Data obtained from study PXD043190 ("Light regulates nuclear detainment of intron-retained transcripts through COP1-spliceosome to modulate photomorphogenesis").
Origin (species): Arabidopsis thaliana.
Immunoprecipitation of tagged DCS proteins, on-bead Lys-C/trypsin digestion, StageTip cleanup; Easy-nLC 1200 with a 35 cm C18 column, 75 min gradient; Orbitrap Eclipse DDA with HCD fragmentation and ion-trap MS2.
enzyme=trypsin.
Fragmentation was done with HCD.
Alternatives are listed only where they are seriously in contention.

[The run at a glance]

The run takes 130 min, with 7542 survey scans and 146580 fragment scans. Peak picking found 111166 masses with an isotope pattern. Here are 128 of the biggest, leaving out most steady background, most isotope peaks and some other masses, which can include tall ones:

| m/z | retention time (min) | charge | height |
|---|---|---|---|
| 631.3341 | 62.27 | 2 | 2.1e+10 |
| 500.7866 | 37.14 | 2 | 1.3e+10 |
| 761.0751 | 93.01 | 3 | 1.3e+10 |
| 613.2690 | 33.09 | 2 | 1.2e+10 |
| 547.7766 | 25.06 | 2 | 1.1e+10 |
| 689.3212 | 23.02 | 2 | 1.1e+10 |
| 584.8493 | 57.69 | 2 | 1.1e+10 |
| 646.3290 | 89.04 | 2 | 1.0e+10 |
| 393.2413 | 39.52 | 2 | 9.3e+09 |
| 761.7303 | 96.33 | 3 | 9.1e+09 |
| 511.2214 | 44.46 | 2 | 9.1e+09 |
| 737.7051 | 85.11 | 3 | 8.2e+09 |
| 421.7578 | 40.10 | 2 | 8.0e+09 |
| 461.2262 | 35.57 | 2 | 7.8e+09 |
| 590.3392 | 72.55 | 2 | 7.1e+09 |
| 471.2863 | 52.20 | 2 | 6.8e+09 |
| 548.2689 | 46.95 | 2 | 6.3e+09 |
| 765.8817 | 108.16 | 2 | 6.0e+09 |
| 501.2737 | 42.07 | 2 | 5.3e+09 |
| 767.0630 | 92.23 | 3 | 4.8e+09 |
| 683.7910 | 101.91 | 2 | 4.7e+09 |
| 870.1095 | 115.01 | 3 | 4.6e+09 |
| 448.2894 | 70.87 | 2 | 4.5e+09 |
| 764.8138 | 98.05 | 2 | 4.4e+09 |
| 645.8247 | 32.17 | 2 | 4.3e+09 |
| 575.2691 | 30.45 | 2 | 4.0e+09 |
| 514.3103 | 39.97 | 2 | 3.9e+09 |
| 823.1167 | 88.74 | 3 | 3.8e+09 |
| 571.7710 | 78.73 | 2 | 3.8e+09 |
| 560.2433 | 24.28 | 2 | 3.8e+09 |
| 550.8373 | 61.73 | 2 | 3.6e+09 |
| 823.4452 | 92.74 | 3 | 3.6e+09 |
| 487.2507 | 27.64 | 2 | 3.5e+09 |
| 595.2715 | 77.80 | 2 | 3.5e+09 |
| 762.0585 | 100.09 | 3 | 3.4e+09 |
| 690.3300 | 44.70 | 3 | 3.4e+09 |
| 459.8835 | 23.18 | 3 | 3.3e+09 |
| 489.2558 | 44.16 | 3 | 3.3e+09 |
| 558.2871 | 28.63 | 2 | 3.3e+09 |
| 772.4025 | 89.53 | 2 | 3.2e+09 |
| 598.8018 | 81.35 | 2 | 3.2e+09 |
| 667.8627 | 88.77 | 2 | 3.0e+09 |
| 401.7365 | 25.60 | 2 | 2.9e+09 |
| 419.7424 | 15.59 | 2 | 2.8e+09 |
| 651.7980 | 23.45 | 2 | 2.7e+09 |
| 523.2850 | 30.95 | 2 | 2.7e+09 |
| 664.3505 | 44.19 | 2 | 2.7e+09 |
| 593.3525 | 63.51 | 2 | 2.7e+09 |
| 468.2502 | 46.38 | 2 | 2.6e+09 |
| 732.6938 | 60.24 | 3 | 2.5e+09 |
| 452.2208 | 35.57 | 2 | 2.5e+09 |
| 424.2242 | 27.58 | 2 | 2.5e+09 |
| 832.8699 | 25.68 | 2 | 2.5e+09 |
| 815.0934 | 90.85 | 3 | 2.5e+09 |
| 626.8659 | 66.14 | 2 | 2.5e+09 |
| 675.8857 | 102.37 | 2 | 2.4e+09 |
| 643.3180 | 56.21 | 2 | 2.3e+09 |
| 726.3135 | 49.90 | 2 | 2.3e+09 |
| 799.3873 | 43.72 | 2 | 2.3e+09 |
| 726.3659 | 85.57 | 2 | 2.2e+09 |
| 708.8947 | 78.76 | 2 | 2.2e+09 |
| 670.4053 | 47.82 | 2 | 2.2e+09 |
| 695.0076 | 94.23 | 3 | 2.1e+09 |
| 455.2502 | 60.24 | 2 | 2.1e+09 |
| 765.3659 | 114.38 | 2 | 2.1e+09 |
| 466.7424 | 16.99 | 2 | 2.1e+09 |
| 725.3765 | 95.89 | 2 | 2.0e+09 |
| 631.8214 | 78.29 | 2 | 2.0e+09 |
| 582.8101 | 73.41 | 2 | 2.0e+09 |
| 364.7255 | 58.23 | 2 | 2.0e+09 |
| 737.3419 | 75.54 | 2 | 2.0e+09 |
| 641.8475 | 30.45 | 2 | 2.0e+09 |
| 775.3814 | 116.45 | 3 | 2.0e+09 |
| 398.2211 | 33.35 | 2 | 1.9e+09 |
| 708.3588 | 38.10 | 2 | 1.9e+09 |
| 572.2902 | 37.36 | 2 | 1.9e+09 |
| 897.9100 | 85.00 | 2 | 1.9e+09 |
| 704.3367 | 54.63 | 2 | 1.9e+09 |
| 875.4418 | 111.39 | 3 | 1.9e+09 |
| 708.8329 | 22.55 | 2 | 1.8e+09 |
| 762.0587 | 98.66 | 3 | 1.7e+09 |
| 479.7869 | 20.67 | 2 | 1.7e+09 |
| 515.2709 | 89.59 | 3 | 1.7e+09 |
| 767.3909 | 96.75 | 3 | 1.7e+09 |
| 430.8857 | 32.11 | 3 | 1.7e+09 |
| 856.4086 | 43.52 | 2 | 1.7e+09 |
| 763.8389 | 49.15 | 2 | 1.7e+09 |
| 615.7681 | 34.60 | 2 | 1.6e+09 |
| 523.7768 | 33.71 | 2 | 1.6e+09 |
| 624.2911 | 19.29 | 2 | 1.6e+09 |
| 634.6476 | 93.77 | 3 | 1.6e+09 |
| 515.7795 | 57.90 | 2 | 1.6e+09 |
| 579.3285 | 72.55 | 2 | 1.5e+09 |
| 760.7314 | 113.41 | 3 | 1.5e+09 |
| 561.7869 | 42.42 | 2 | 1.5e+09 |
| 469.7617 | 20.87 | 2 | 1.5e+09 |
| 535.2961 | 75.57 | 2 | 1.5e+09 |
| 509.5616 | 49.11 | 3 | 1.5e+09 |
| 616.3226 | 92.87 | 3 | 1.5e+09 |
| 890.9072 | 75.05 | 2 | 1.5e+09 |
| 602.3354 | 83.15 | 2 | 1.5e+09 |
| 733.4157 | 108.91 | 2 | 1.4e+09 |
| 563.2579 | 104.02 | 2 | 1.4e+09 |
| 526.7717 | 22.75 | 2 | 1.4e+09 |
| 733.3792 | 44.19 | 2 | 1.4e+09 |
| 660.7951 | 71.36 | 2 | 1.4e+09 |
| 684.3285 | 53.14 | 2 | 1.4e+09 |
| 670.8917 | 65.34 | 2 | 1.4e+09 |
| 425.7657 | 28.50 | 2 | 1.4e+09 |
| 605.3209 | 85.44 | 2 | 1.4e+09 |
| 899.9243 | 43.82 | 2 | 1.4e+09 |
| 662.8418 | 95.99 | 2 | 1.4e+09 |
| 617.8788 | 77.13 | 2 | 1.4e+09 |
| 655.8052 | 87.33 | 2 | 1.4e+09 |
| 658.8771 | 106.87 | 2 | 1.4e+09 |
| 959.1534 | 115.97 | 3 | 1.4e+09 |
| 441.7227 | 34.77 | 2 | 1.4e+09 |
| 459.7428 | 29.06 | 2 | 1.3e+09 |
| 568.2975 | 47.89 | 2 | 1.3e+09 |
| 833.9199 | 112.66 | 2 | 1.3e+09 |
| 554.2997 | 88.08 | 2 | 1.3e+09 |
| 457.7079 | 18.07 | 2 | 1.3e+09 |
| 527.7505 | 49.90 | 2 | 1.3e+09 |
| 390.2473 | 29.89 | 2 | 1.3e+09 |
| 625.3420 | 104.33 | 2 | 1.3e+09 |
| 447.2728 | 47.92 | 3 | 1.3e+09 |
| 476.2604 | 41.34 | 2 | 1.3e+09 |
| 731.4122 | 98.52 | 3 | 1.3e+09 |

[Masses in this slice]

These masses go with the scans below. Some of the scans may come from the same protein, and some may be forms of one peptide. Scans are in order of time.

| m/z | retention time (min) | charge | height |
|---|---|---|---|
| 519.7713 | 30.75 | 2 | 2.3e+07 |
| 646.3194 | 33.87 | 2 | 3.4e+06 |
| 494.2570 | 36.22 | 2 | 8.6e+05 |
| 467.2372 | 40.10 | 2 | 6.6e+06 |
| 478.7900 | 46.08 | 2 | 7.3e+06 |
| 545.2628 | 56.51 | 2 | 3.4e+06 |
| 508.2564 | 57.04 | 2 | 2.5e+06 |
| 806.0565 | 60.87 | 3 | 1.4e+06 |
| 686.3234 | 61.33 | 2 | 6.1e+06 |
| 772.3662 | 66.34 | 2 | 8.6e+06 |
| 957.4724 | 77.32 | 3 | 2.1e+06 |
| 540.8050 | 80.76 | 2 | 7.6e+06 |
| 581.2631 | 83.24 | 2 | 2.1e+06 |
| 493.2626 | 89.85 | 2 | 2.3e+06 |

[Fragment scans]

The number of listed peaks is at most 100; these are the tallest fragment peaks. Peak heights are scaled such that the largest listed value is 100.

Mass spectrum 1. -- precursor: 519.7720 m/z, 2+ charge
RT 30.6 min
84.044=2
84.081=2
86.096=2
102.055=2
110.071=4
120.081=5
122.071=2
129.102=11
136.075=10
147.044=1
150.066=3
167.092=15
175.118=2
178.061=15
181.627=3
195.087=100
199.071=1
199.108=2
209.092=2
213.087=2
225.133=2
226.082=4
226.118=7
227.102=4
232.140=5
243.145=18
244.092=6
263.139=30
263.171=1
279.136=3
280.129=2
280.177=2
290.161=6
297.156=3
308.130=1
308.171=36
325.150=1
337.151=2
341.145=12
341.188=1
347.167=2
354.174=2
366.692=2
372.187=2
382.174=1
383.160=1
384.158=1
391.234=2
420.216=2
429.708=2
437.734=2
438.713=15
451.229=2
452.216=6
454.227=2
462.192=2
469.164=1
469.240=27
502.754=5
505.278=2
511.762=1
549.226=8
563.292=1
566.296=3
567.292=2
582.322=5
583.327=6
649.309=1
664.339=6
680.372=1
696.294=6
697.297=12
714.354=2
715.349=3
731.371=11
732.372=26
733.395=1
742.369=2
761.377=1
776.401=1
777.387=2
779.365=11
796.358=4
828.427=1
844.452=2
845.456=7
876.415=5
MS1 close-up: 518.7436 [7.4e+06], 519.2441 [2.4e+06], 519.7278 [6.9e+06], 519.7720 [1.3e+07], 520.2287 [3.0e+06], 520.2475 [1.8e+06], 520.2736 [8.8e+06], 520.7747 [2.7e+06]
Peptide matches:
1. GHLPENKPF	fairly confident
From: Large ribosomal subunit protein uL15y (RPL27AB, Q9LR33) (or a close relative)
Matched peaks:
84.04  imm E-H2O
84.08  imm K-NH3
86.10  imm L/I
102.06  imm E
110.07  imm H
120.08  imm F
167.09  a2+
195.09  b2+
199.11  internal PE-CO
209.09  internal PE-H2O
226.08  internal EN-H2O
227.10  internal PE
243.15  internal NK
244.09  internal EN
263.14  y2+
280.18  a3+
290.16  b3-H2O+
308.17  b3+
341.15  internal PEN
354.17  internal ENK-H2O
372.19  internal ENK
391.23  y3+
454.23  internal LPEN
469.24  internal PENK
505.28  y4+
566.30  internal PENKP
731.37  y6+
776.40  b7+
844.45  y7+

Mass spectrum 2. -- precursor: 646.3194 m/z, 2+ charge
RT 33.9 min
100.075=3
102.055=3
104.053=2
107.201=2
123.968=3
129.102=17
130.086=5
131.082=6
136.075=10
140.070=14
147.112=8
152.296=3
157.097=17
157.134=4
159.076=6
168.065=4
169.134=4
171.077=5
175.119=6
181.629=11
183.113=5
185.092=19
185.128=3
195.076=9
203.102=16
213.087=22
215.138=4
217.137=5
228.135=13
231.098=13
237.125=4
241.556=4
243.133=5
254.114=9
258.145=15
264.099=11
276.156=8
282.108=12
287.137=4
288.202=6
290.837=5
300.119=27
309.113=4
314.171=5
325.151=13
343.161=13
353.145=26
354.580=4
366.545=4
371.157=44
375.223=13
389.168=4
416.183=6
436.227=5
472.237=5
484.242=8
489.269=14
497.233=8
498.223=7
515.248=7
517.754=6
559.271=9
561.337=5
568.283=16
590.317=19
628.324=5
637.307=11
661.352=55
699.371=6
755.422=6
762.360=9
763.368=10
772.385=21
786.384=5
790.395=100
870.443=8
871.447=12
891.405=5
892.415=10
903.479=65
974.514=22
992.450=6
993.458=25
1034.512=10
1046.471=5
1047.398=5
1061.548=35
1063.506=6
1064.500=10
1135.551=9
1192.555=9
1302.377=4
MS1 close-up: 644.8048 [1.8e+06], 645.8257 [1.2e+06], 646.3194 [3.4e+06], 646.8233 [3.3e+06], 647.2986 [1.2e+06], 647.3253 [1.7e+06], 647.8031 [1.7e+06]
Peptide matches:
1. ETSALEATNVEK	confident
From: Ras-related protein RABA2c (RABA2C, Q96283) (or a close relative)
Matched peaks:
102.06  a1+
129.10  y1-H2O+
130.09  y1-NH3+
131.08  internal SA-CO
147.11  y1+
157.13  internal AL-CO
159.08  internal SA
185.13  internal AL
203.10  a2+
213.09  b2-H2O+
215.14  internal LE-CO
231.10  b2+
243.13  internal LE
258.15  y2-H2O+
276.16  y2+
287.14  internal ATN
300.12  b3-H2O+
314.17  internal ALE
325.15  internal NVE-H2O
343.16  internal NVE
371.16  b4-H2O+
375.22  y3+
389.17  b4+
472.24  y4-NH3+
484.24  b5-H2O+
489.27  y4+
590.32  y5+
661.35  y6+
772.39  y7-H2O+
790.40  y7+
903.48  y8+
974.51  y9+
1061.55  y10+

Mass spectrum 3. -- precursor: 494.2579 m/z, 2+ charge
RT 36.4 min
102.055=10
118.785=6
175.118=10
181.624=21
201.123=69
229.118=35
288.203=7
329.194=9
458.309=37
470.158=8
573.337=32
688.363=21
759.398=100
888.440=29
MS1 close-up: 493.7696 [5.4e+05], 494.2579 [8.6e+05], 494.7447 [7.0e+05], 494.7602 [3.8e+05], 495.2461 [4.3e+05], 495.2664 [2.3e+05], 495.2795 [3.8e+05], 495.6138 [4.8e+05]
Peptide matches:
1. VEADDGIIR	confident
From: ER membrane protein complex subunit 1 (AT9943_LOCUS18901, A0A7G2FBW7)
Matched peaks:
102.06  imm E
175.12  y1+
201.12  a2+
229.12  b2+
288.20  y2+
458.31  y4+
573.34  y5+
688.36  y6+
759.40  y7+
888.44  y8+

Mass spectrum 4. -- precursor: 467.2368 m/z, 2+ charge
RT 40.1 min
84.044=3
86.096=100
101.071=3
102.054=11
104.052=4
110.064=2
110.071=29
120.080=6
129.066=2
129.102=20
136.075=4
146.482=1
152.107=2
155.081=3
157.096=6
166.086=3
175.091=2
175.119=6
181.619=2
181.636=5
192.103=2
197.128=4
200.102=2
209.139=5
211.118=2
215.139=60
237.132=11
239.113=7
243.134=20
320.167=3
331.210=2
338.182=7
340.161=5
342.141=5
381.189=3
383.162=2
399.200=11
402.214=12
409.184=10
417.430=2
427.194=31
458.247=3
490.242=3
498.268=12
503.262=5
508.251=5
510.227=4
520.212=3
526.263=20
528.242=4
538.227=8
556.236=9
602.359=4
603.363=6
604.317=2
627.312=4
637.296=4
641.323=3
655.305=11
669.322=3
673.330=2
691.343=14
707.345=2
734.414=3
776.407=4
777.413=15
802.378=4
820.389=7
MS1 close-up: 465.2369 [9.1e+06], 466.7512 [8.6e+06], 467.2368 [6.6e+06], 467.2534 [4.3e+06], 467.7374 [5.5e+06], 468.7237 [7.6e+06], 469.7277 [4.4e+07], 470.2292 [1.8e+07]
Peptide matches:
1. LESTTHVF	confident
From: ER membrane protein complex subunit 1 (AT9943_LOCUS18901, A0A7G2FBW7)
Matched peaks:
84.04  imm E-H2O
86.10  imm L/I
102.05  imm E
110.07  imm H
120.08  imm F
166.09  y1+
211.12  internal TH-CO
215.14  a2+
239.11  internal TH
243.13  b2+
338.18  internal THV
340.16  internal TTH
402.21  y3+
427.19  internal STTH
503.26  y4+
604.32  y5+
641.32  a6+
669.32  b6+
673.33  y6-H2O+
691.34  y6+
802.38  y7-H2O+
820.39  y7+

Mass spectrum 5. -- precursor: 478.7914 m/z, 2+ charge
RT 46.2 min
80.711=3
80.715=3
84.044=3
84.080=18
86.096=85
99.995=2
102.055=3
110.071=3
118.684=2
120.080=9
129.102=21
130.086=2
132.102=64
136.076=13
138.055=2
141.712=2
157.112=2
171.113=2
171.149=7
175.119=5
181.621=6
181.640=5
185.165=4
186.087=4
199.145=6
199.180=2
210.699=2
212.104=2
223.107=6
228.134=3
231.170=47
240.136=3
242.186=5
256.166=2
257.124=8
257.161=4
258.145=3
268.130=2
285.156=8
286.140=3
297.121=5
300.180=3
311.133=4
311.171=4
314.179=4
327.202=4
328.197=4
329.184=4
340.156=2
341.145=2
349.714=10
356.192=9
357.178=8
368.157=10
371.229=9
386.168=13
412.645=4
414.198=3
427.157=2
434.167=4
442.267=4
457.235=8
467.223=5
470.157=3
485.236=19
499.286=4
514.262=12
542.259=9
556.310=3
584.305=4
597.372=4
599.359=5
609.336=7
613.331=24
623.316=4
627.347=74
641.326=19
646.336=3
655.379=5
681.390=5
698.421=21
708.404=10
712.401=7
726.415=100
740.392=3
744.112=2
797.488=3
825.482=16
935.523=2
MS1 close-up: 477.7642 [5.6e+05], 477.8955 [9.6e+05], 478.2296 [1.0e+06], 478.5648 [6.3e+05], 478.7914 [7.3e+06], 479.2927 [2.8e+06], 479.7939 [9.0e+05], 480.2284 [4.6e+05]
Peptide matches:
1. IKEAGGAVVL	confident
From: Large ribosomal subunit protein uL15y (RPL27AB, Q9LR33) (or a close relative)
Matched peaks:
84.04  imm E-H2O
84.08  imm K-NH3
86.10  imm L/I
102.06  imm E
132.10  y1+
171.11  internal AV
171.15  internal VV-CO
186.09  internal AGG
199.15  internal VV
228.13  internal GAV
231.17  y2+
240.14  internal KE-H2O
242.19  b2+
257.12  internal AGGA
258.15  internal KE
285.16  internal GGAV
311.17  internal KEA-H2O
314.18  b7++
327.20  internal GAVV
329.18  internal KEA
371.23  b3+
442.27  b4+
499.29  b5+
556.31  b6+
609.34  b7-H2O+
627.35  b7+
698.42  a8+
708.40  b8-H2O+
726.42  b8+
797.49  a9+
825.48  b9+

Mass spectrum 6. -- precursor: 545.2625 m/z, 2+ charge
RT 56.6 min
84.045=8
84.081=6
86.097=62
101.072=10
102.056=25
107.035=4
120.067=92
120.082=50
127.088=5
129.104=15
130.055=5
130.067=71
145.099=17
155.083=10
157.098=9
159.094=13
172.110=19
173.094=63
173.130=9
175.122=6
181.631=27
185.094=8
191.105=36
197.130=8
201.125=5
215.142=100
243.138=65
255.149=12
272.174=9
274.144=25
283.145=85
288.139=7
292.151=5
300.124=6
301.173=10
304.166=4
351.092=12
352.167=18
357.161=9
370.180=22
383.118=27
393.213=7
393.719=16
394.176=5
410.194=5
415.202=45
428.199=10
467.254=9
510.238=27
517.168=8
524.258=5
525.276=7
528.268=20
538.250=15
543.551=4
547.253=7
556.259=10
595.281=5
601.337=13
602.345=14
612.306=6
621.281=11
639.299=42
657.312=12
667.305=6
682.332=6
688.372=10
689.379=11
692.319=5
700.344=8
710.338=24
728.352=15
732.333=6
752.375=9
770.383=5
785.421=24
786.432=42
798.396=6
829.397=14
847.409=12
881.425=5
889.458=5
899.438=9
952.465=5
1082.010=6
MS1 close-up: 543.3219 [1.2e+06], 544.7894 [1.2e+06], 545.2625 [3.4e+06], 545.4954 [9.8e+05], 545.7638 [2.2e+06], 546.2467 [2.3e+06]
Peptide matches:
1. LEPGQSWTAT	confident
From: glucose-6-phosphate 1-epimerase (At5g66530, Q9FJY6)
Matched peaks:
84.05  imm E-H2O
86.10  imm L/I
101.07  imm Q
102.06  y1-H2O+
120.07  y1+
159.09  imm W
173.09  y2-H2O+
191.11  y2+
215.14  a2+
243.14  b2+
274.14  y3-H2O+
283.15  internal PGQ
292.15  y3+
370.18  internal PGQS
525.28  b5+
547.25  y5-H2O+
556.26  internal PGQSW
595.28  b6-NH3+
612.31  b6+
657.31  internal PGQSWT
732.33  y7-H2O+
798.40  b7+
829.40  y8-H2O+
847.41  y8+
881.43  b8-H2O+
899.44  b8+
952.47  b9-H2O+

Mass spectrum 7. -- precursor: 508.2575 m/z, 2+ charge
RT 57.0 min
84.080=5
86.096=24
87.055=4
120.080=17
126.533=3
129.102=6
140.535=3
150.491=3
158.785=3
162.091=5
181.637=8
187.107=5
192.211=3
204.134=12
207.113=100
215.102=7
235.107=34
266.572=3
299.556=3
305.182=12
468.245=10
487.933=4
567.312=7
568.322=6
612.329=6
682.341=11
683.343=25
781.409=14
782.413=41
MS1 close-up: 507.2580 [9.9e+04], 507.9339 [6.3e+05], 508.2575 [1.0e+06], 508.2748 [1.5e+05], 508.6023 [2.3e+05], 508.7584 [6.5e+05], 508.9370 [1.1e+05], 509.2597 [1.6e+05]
Peptide matches:
1. SFVDVYTGK	confident
From: ER membrane protein complex subunit 1 (AT9943_LOCUS18901, A0A7G2FBW7)
Matched peaks:
84.08  imm K-NH3
120.08  imm F
129.10  y1-H2O+
187.11  y2-NH3+
204.13  y2+
207.11  a2+
215.10  internal VD
235.11  b2+
305.18  y3+
468.25  y4+
567.31  y5+
682.34  y6+
781.41  y7+

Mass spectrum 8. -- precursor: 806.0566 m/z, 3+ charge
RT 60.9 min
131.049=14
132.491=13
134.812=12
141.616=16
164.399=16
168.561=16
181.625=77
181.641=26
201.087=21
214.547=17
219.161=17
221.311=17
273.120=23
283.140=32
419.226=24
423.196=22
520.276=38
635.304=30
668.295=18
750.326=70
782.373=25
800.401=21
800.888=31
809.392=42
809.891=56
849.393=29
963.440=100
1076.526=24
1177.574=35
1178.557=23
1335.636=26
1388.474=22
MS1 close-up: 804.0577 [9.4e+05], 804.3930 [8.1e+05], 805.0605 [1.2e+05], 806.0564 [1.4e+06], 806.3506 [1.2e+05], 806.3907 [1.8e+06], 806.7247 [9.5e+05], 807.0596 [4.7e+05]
Peptide matches:
1. EAAAANSAIPGQGTTINVDDTSGGAK	fairly confident
From: Ras-related protein RABA2c (RABA2C, Q96283)
Matched peaks:
201.09  b2+
273.12  internal ANS
283.14  internal PGQ
419.23  y5+
520.28  y6+
635.30  y7+
668.30  b8-H2O+
750.33  y8+
782.37  b9-NH3+
800.89  y17-NH3++
809.39  y17++
809.89  y17++ isotope
849.39  y9+
963.44  y10+
1076.53  y11+
1177.57  y12+
1335.64  y14+

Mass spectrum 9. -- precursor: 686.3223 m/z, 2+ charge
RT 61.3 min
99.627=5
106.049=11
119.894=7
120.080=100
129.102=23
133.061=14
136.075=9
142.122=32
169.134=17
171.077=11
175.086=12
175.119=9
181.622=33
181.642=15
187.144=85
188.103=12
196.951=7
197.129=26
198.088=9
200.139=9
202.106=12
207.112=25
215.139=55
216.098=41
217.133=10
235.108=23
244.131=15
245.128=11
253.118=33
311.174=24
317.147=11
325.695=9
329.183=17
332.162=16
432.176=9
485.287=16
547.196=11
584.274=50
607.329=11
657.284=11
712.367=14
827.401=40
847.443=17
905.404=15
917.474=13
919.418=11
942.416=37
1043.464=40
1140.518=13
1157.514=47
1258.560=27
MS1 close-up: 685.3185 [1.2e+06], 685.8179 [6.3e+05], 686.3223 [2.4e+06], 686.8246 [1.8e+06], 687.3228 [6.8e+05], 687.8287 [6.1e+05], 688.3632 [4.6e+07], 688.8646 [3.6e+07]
Peptide matches:
1. ITNTDDKPFSFS	confident
From: glucose-6-phosphate 1-epimerase (At5g66530, Q9FJY6)
Matched peaks:
106.05  y1+
120.08  imm F
187.14  a2+
188.10  internal TN-CO
197.13  b2-H2O+
198.09  internal TN-H2O
215.14  b2+
216.10  internal TN
217.13  internal PF-CO
235.11  y2-H2O+
244.13  internal DK
245.13  internal PF
253.12  y2+
311.17  b3-H2O+
317.15  internal TNT
329.18  b3+
332.16  internal PFS
432.18  internal TNTD
584.27  y5+
712.37  y6+
827.40  y7+
942.42  y8+
1043.46  y9+
1157.51  y10+
1258.56  y11+

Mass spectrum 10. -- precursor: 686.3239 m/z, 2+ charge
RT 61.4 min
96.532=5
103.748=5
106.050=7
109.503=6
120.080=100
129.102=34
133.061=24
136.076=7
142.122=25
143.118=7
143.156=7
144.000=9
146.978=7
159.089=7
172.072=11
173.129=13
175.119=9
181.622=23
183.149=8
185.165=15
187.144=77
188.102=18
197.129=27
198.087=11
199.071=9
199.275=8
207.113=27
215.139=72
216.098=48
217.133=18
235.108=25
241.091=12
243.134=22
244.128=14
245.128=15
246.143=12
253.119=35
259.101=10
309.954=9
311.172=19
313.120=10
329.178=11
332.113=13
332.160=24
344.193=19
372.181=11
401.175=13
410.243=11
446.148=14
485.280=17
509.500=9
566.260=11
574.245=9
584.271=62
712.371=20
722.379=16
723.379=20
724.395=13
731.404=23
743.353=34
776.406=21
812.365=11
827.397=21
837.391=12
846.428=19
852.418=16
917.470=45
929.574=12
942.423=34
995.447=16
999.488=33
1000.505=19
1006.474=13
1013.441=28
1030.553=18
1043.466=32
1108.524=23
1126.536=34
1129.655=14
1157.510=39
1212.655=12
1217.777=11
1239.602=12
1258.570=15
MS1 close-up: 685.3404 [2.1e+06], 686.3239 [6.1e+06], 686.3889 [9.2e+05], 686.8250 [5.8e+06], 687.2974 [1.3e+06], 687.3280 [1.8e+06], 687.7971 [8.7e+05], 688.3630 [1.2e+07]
The same precursor as scan 9 and at about the same time. Recurring here: scan 9's y2+, y5+, y6+, y7+, y8+, y9+, y10+ and y11+.
Peptide matches:
1. ITNTDDKPFSFS	confident
From: glucose-6-phosphate 1-epimerase (At5g66530, Q9FJY6)
Matched peaks:
106.05  y1+
120.08  imm F
187.14  a2+
197.13  b2-H2O+
215.14  b2+
235.11  y2-H2O+
253.12  y2+
311.17  b3-H2O+
329.18  b3+
332.16  internal PFS
446.15  internal NTDD
566.26  y5-H2O+
584.27  y5+
712.37  y6+
827.40  y7+
942.42  y8+
1043.47  y9+
1157.51  y10+
1258.57  y11+

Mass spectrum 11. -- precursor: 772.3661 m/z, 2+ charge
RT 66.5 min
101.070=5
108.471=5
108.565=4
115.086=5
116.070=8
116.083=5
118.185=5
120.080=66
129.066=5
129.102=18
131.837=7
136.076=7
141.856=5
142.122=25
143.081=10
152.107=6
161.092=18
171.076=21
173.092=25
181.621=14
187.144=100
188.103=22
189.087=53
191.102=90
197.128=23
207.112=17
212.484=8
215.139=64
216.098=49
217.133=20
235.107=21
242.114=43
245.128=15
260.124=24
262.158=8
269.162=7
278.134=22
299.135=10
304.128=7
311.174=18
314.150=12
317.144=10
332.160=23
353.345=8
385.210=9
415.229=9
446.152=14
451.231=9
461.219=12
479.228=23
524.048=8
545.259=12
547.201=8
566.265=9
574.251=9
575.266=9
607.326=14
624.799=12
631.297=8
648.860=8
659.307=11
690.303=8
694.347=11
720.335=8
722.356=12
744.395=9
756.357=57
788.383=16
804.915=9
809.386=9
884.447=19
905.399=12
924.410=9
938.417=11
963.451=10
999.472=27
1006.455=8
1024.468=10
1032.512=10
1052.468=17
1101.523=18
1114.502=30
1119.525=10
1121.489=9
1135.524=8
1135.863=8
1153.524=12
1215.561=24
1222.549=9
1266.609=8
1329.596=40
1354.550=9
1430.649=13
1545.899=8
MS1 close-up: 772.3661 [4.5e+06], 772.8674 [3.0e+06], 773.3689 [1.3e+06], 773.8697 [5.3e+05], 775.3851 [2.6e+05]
Relative to scan 10, this peptide measures about 172.08 Da heavier. Shared peaks include scan 10's b2+. Shifted by that mass: scan 10's y1+ to 278.13 (y3+ here), y5+ to 756.36 (y7+ here), y6+ to 884.45 (y8+ here), y7+ to 999.47 (y9+ here), y8+ to 1114.50 (y10+ here).
Peptide matches:
1. ITNTDDKPFSFSTA	confident
From: glucose-6-phosphate 1-epimerase (At5g66530, Q9FJY6)
Matched peaks:
120.08  imm F
161.09  internal ST-CO
171.08  internal ST-H2O
173.09  y2-H2O+
187.14  a2+
188.10  internal TN-CO
189.09  internal ST
191.10  y2+
197.13  b2-H2O+
207.11  internal FS-CO
215.14  b2+
216.10  internal TN
217.13  internal PF-CO
235.11  internal FS
245.13  internal PF
260.12  y3-H2O+
278.13  y3+
299.14  internal TNT-H2O
311.17  b3-H2O+
314.15  internal PFS-H2O
317.14  internal TNT
332.16  internal PFS
446.15  internal NTDD
479.23  internal PFSF
545.26  b5+
566.27  internal PFSFS
624.80  b11-H2O++
659.31  y6+
756.36  y7+
788.38  b7+
884.45  y8+
999.47  y9+
1032.51  b9+
1101.52  b10-H2O+
1114.50  y10+
1119.53  b10+
1215.56  y11+
1266.61  b11+
1329.60  y12+
1430.65  y13+

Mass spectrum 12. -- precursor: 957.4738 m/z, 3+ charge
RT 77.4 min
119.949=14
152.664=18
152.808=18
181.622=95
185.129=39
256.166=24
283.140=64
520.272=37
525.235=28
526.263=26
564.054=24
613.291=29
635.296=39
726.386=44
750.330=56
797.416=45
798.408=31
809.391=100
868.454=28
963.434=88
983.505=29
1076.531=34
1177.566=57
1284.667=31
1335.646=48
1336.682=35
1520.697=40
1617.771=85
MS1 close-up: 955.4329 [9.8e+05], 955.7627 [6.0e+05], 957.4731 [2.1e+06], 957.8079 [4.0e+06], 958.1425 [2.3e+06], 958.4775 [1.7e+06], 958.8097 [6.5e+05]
Against scan 8, this peptide measures about 454.25 Da heavier. The peaks in common include scan 8's y6+, y7+, y8+, y10+, y11+, y12+, y14+ and y17++.
Peptide matches:
1. ALAAQEAAAANSAIPGQGTTINVDDTSGGAK	fairly confident
From: Ras-related protein RABA2c (RABA2C, Q96283)
Matched peaks:
185.13  b2+
256.17  b3+
283.14  internal PGQ
520.27  y6+
635.30  y7+
726.39  b8+
750.33  y8+
797.42  b9+
809.39  y17++
868.45  b10+
963.43  y10+
1076.53  y11+
1177.57  y12+
1335.65  y14+
1520.70  y16+
1617.77  y17+

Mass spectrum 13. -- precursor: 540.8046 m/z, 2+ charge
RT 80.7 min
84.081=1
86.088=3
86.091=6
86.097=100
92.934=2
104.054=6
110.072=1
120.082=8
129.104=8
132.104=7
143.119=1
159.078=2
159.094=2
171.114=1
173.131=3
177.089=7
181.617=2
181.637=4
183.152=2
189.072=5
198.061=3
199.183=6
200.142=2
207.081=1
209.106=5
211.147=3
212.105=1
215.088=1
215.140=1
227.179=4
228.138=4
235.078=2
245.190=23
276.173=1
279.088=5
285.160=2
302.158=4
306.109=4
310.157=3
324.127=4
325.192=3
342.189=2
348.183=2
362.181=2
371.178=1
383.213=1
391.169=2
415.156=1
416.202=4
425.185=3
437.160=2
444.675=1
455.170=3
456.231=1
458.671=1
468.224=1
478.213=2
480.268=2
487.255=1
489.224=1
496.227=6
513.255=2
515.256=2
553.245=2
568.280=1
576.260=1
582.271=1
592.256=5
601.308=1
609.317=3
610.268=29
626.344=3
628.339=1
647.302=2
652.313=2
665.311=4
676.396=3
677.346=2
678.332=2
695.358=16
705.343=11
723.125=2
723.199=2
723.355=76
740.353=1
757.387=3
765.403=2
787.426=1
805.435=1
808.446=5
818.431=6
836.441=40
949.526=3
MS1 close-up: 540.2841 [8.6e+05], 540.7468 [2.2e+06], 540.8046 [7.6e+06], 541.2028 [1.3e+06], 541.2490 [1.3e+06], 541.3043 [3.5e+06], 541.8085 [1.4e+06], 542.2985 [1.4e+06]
Peptide matches:
1. AHTDAGGIILL	leaning
2. AHTDAGGLILL	doubtful
Leucine and isoleucine cannot be told apart here.
From: 1-aminocyclopropane-1-carboxylate oxidase 2 (ACO2, Q41931) (or a close relative)
Matched peaks, assuming the first:
86.10  imm L/I
110.07  imm H
132.10  y1+
143.12  internal GI-CO
171.11  internal GI
209.11  b2+
227.18  y2-H2O+
228.14  internal GGI
245.19  y2+
310.16  b3+
362.18  b8++
425.19  b4+
468.22  a5+
478.21  b5-H2O+
496.23  b5+
553.25  b6+
582.27  a7+
592.26  b7-H2O+
610.27  b7+
695.36  a8+
705.34  b8-H2O+
723.36  b8+
808.45  a9+
818.43  b9-H2O+
836.44  b9+
949.53  b10+

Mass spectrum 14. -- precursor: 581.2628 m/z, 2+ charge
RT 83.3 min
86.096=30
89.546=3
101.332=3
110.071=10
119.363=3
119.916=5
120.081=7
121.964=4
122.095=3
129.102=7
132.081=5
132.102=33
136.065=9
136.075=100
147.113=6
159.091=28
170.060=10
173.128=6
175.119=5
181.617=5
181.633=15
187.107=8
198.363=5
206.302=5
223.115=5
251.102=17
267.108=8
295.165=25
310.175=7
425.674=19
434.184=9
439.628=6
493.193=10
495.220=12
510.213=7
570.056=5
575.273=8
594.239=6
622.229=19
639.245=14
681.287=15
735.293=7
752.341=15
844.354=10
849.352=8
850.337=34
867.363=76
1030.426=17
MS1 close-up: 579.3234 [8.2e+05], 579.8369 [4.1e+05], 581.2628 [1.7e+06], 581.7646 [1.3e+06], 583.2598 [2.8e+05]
Peptide matches:
1. WGEHELDYL	confident
From: Isopentenyl-diphosphate Delta-isomerase II, chloroplastic (IPP2, Q42553)
Matched peaks:
86.10  imm L/I
110.07  imm H
132.10  y1+
136.08  imm Y
159.09  imm W
267.11  internal EH
295.17  y2+
434.18  b7++
495.22  internal HELD
510.21  b4+
639.25  b5+
752.34  b6+
849.35  b7-H2O+
867.36  b7+
1030.43  b8+

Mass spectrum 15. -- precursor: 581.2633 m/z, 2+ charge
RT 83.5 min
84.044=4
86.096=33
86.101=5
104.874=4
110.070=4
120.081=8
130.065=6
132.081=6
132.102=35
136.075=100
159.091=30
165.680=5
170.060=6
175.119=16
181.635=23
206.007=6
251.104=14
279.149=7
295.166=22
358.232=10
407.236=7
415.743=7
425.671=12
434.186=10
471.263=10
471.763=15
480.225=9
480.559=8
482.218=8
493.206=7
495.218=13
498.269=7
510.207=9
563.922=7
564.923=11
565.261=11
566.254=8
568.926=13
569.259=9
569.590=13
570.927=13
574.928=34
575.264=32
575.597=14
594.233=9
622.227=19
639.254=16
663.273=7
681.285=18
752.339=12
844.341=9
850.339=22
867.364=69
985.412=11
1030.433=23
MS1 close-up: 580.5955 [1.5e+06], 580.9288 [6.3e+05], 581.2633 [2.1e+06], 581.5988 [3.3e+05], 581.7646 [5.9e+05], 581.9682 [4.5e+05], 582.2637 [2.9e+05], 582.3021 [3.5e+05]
Same precursor as scan 14 and at about the same time. Shared peaks include scan 14's b4+, b5+, b6+, b7+, b7++, b8+, y1+ and y2+.
Peptide matches:
1. WGEHELDYL	confident
From: Isopentenyl-diphosphate Delta-isomerase II, chloroplastic (IPP2, Q42553)
Matched peaks:
84.04  imm E-H2O
86.10  imm L/I
110.07  imm H
132.10  y1+
136.08  imm Y
159.09  imm W
295.17  y2+
434.19  b7++
482.22  a4+
495.22  internal HELD
510.21  b4+
639.25  b5+
752.34  b6+
867.36  b7+
1030.43  b8+

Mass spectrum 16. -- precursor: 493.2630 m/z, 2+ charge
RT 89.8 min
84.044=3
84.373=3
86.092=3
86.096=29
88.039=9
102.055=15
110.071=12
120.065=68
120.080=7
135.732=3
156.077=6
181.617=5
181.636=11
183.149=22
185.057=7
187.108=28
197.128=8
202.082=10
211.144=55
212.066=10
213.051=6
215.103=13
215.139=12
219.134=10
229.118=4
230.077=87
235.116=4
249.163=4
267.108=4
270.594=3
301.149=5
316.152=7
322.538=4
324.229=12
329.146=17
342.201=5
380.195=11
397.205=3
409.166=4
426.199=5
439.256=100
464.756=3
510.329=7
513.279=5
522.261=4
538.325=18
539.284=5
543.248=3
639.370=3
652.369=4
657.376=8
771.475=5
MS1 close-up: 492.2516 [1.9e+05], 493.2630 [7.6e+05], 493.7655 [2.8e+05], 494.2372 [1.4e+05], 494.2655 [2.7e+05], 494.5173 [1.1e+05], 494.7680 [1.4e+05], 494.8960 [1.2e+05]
Peptide matches:
1. DNVPLIDVT	confident
From: Large ribosomal subunit protein uL15y (RPL27AB, Q9LR33) (or a close relative)
Matched peaks:
86.10  imm L/I
88.04  a1+
102.06  y1-H2O+
120.07  y1+
183.15  internal PL-CO
187.11  internal DV-CO
197.13  internal VP
202.08  a2+
211.14  internal PL
212.07  b2-H2O+
213.05  b2-NH3+
215.10  internal DV
219.13  y2+
229.12  internal ID
230.08  b2+
301.15  a3+
316.15  y3-H2O+
324.23  internal PLI
329.15  b3+
342.20  internal LID
426.20  b4+
439.26  internal PLID
522.26  b5-NH3+
538.33  internal PLIDV
539.28  b5+
639.37  y6-H2O+
652.37  b6+
657.38  y6+

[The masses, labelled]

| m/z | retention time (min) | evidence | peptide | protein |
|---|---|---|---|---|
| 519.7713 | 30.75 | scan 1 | GHLPENKPF | RPL27AB (or a close relative) |
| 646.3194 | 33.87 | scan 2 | ETSALEATNVEK | RABA2C (or a close relative) |
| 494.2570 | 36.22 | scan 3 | VEADDGIIR | ER membrane protein complex subunit 1 (A0A7G2FBW7) |
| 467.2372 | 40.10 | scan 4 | LESTTHVF | ER membrane protein complex subunit 1 (A0A7G2FBW7) |
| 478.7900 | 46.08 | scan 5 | IKEAGGAVVL | RPL27AB (or a close relative) |
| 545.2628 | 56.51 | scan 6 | LEPGQSWTAT | glucose-6-phosphate 1-epimerase (Q9FJY6) |
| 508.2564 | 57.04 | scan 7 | SFVDVYTGK | ER membrane protein complex subunit 1 (A0A7G2FBW7) |
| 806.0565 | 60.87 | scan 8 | EAAAANSAIPGQGTTINVDDTSGGAK | RABA2C |
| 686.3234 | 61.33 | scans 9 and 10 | ITNTDDKPFSFS | glucose-6-phosphate 1-epimerase (Q9FJY6) |
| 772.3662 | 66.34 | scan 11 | ITNTDDKPFSFSTA | glucose-6-phosphate 1-epimerase (Q9FJY6) |
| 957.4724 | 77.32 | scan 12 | ALAAQEAAAANSAIPGQGTTINVDDTSGGAK | RABA2C |
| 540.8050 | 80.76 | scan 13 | AHTDAGGIILL (I or L uncertain) | ACO2 (or a close relative) |
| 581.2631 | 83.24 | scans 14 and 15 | WGEHELDYL | IPP2 |
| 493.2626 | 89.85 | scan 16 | DNVPLIDVT | RPL27AB (or a close relative) |

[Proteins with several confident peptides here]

- Scans 1, 5 and 16: 3 peptides of Large ribosomal subunit protein uL15y (RPL27AB, Q9LR33). These scans cover residues 93-101, 112-120 and 135-144 of its 146 residues. Each could also come from a close relative.
- Scans 2, 8 and 12: 3 peptides of Ras-related protein RABA2c (RABA2C, Q96283). These scans cover residues 153-164 and 181-211 of its 217 residues. 1 of the peptides could also come from a close relative.
- Scans 3, 4 and 7: 3 peptides of ER membrane protein complex subunit 1 (AT9943_LOCUS18901, A0A7G2FBW7). These scans cover residues 1115-1123, 1185-1193 and 1469-1476 of its 1533 residues.
- Scans 6, 9, 10 and 11: 3 peptides of glucose-6-phosphate 1-epimerase (At5g66530, Q9FJY6). These scans cover residues 171-184 and 292-301 of its 307 residues.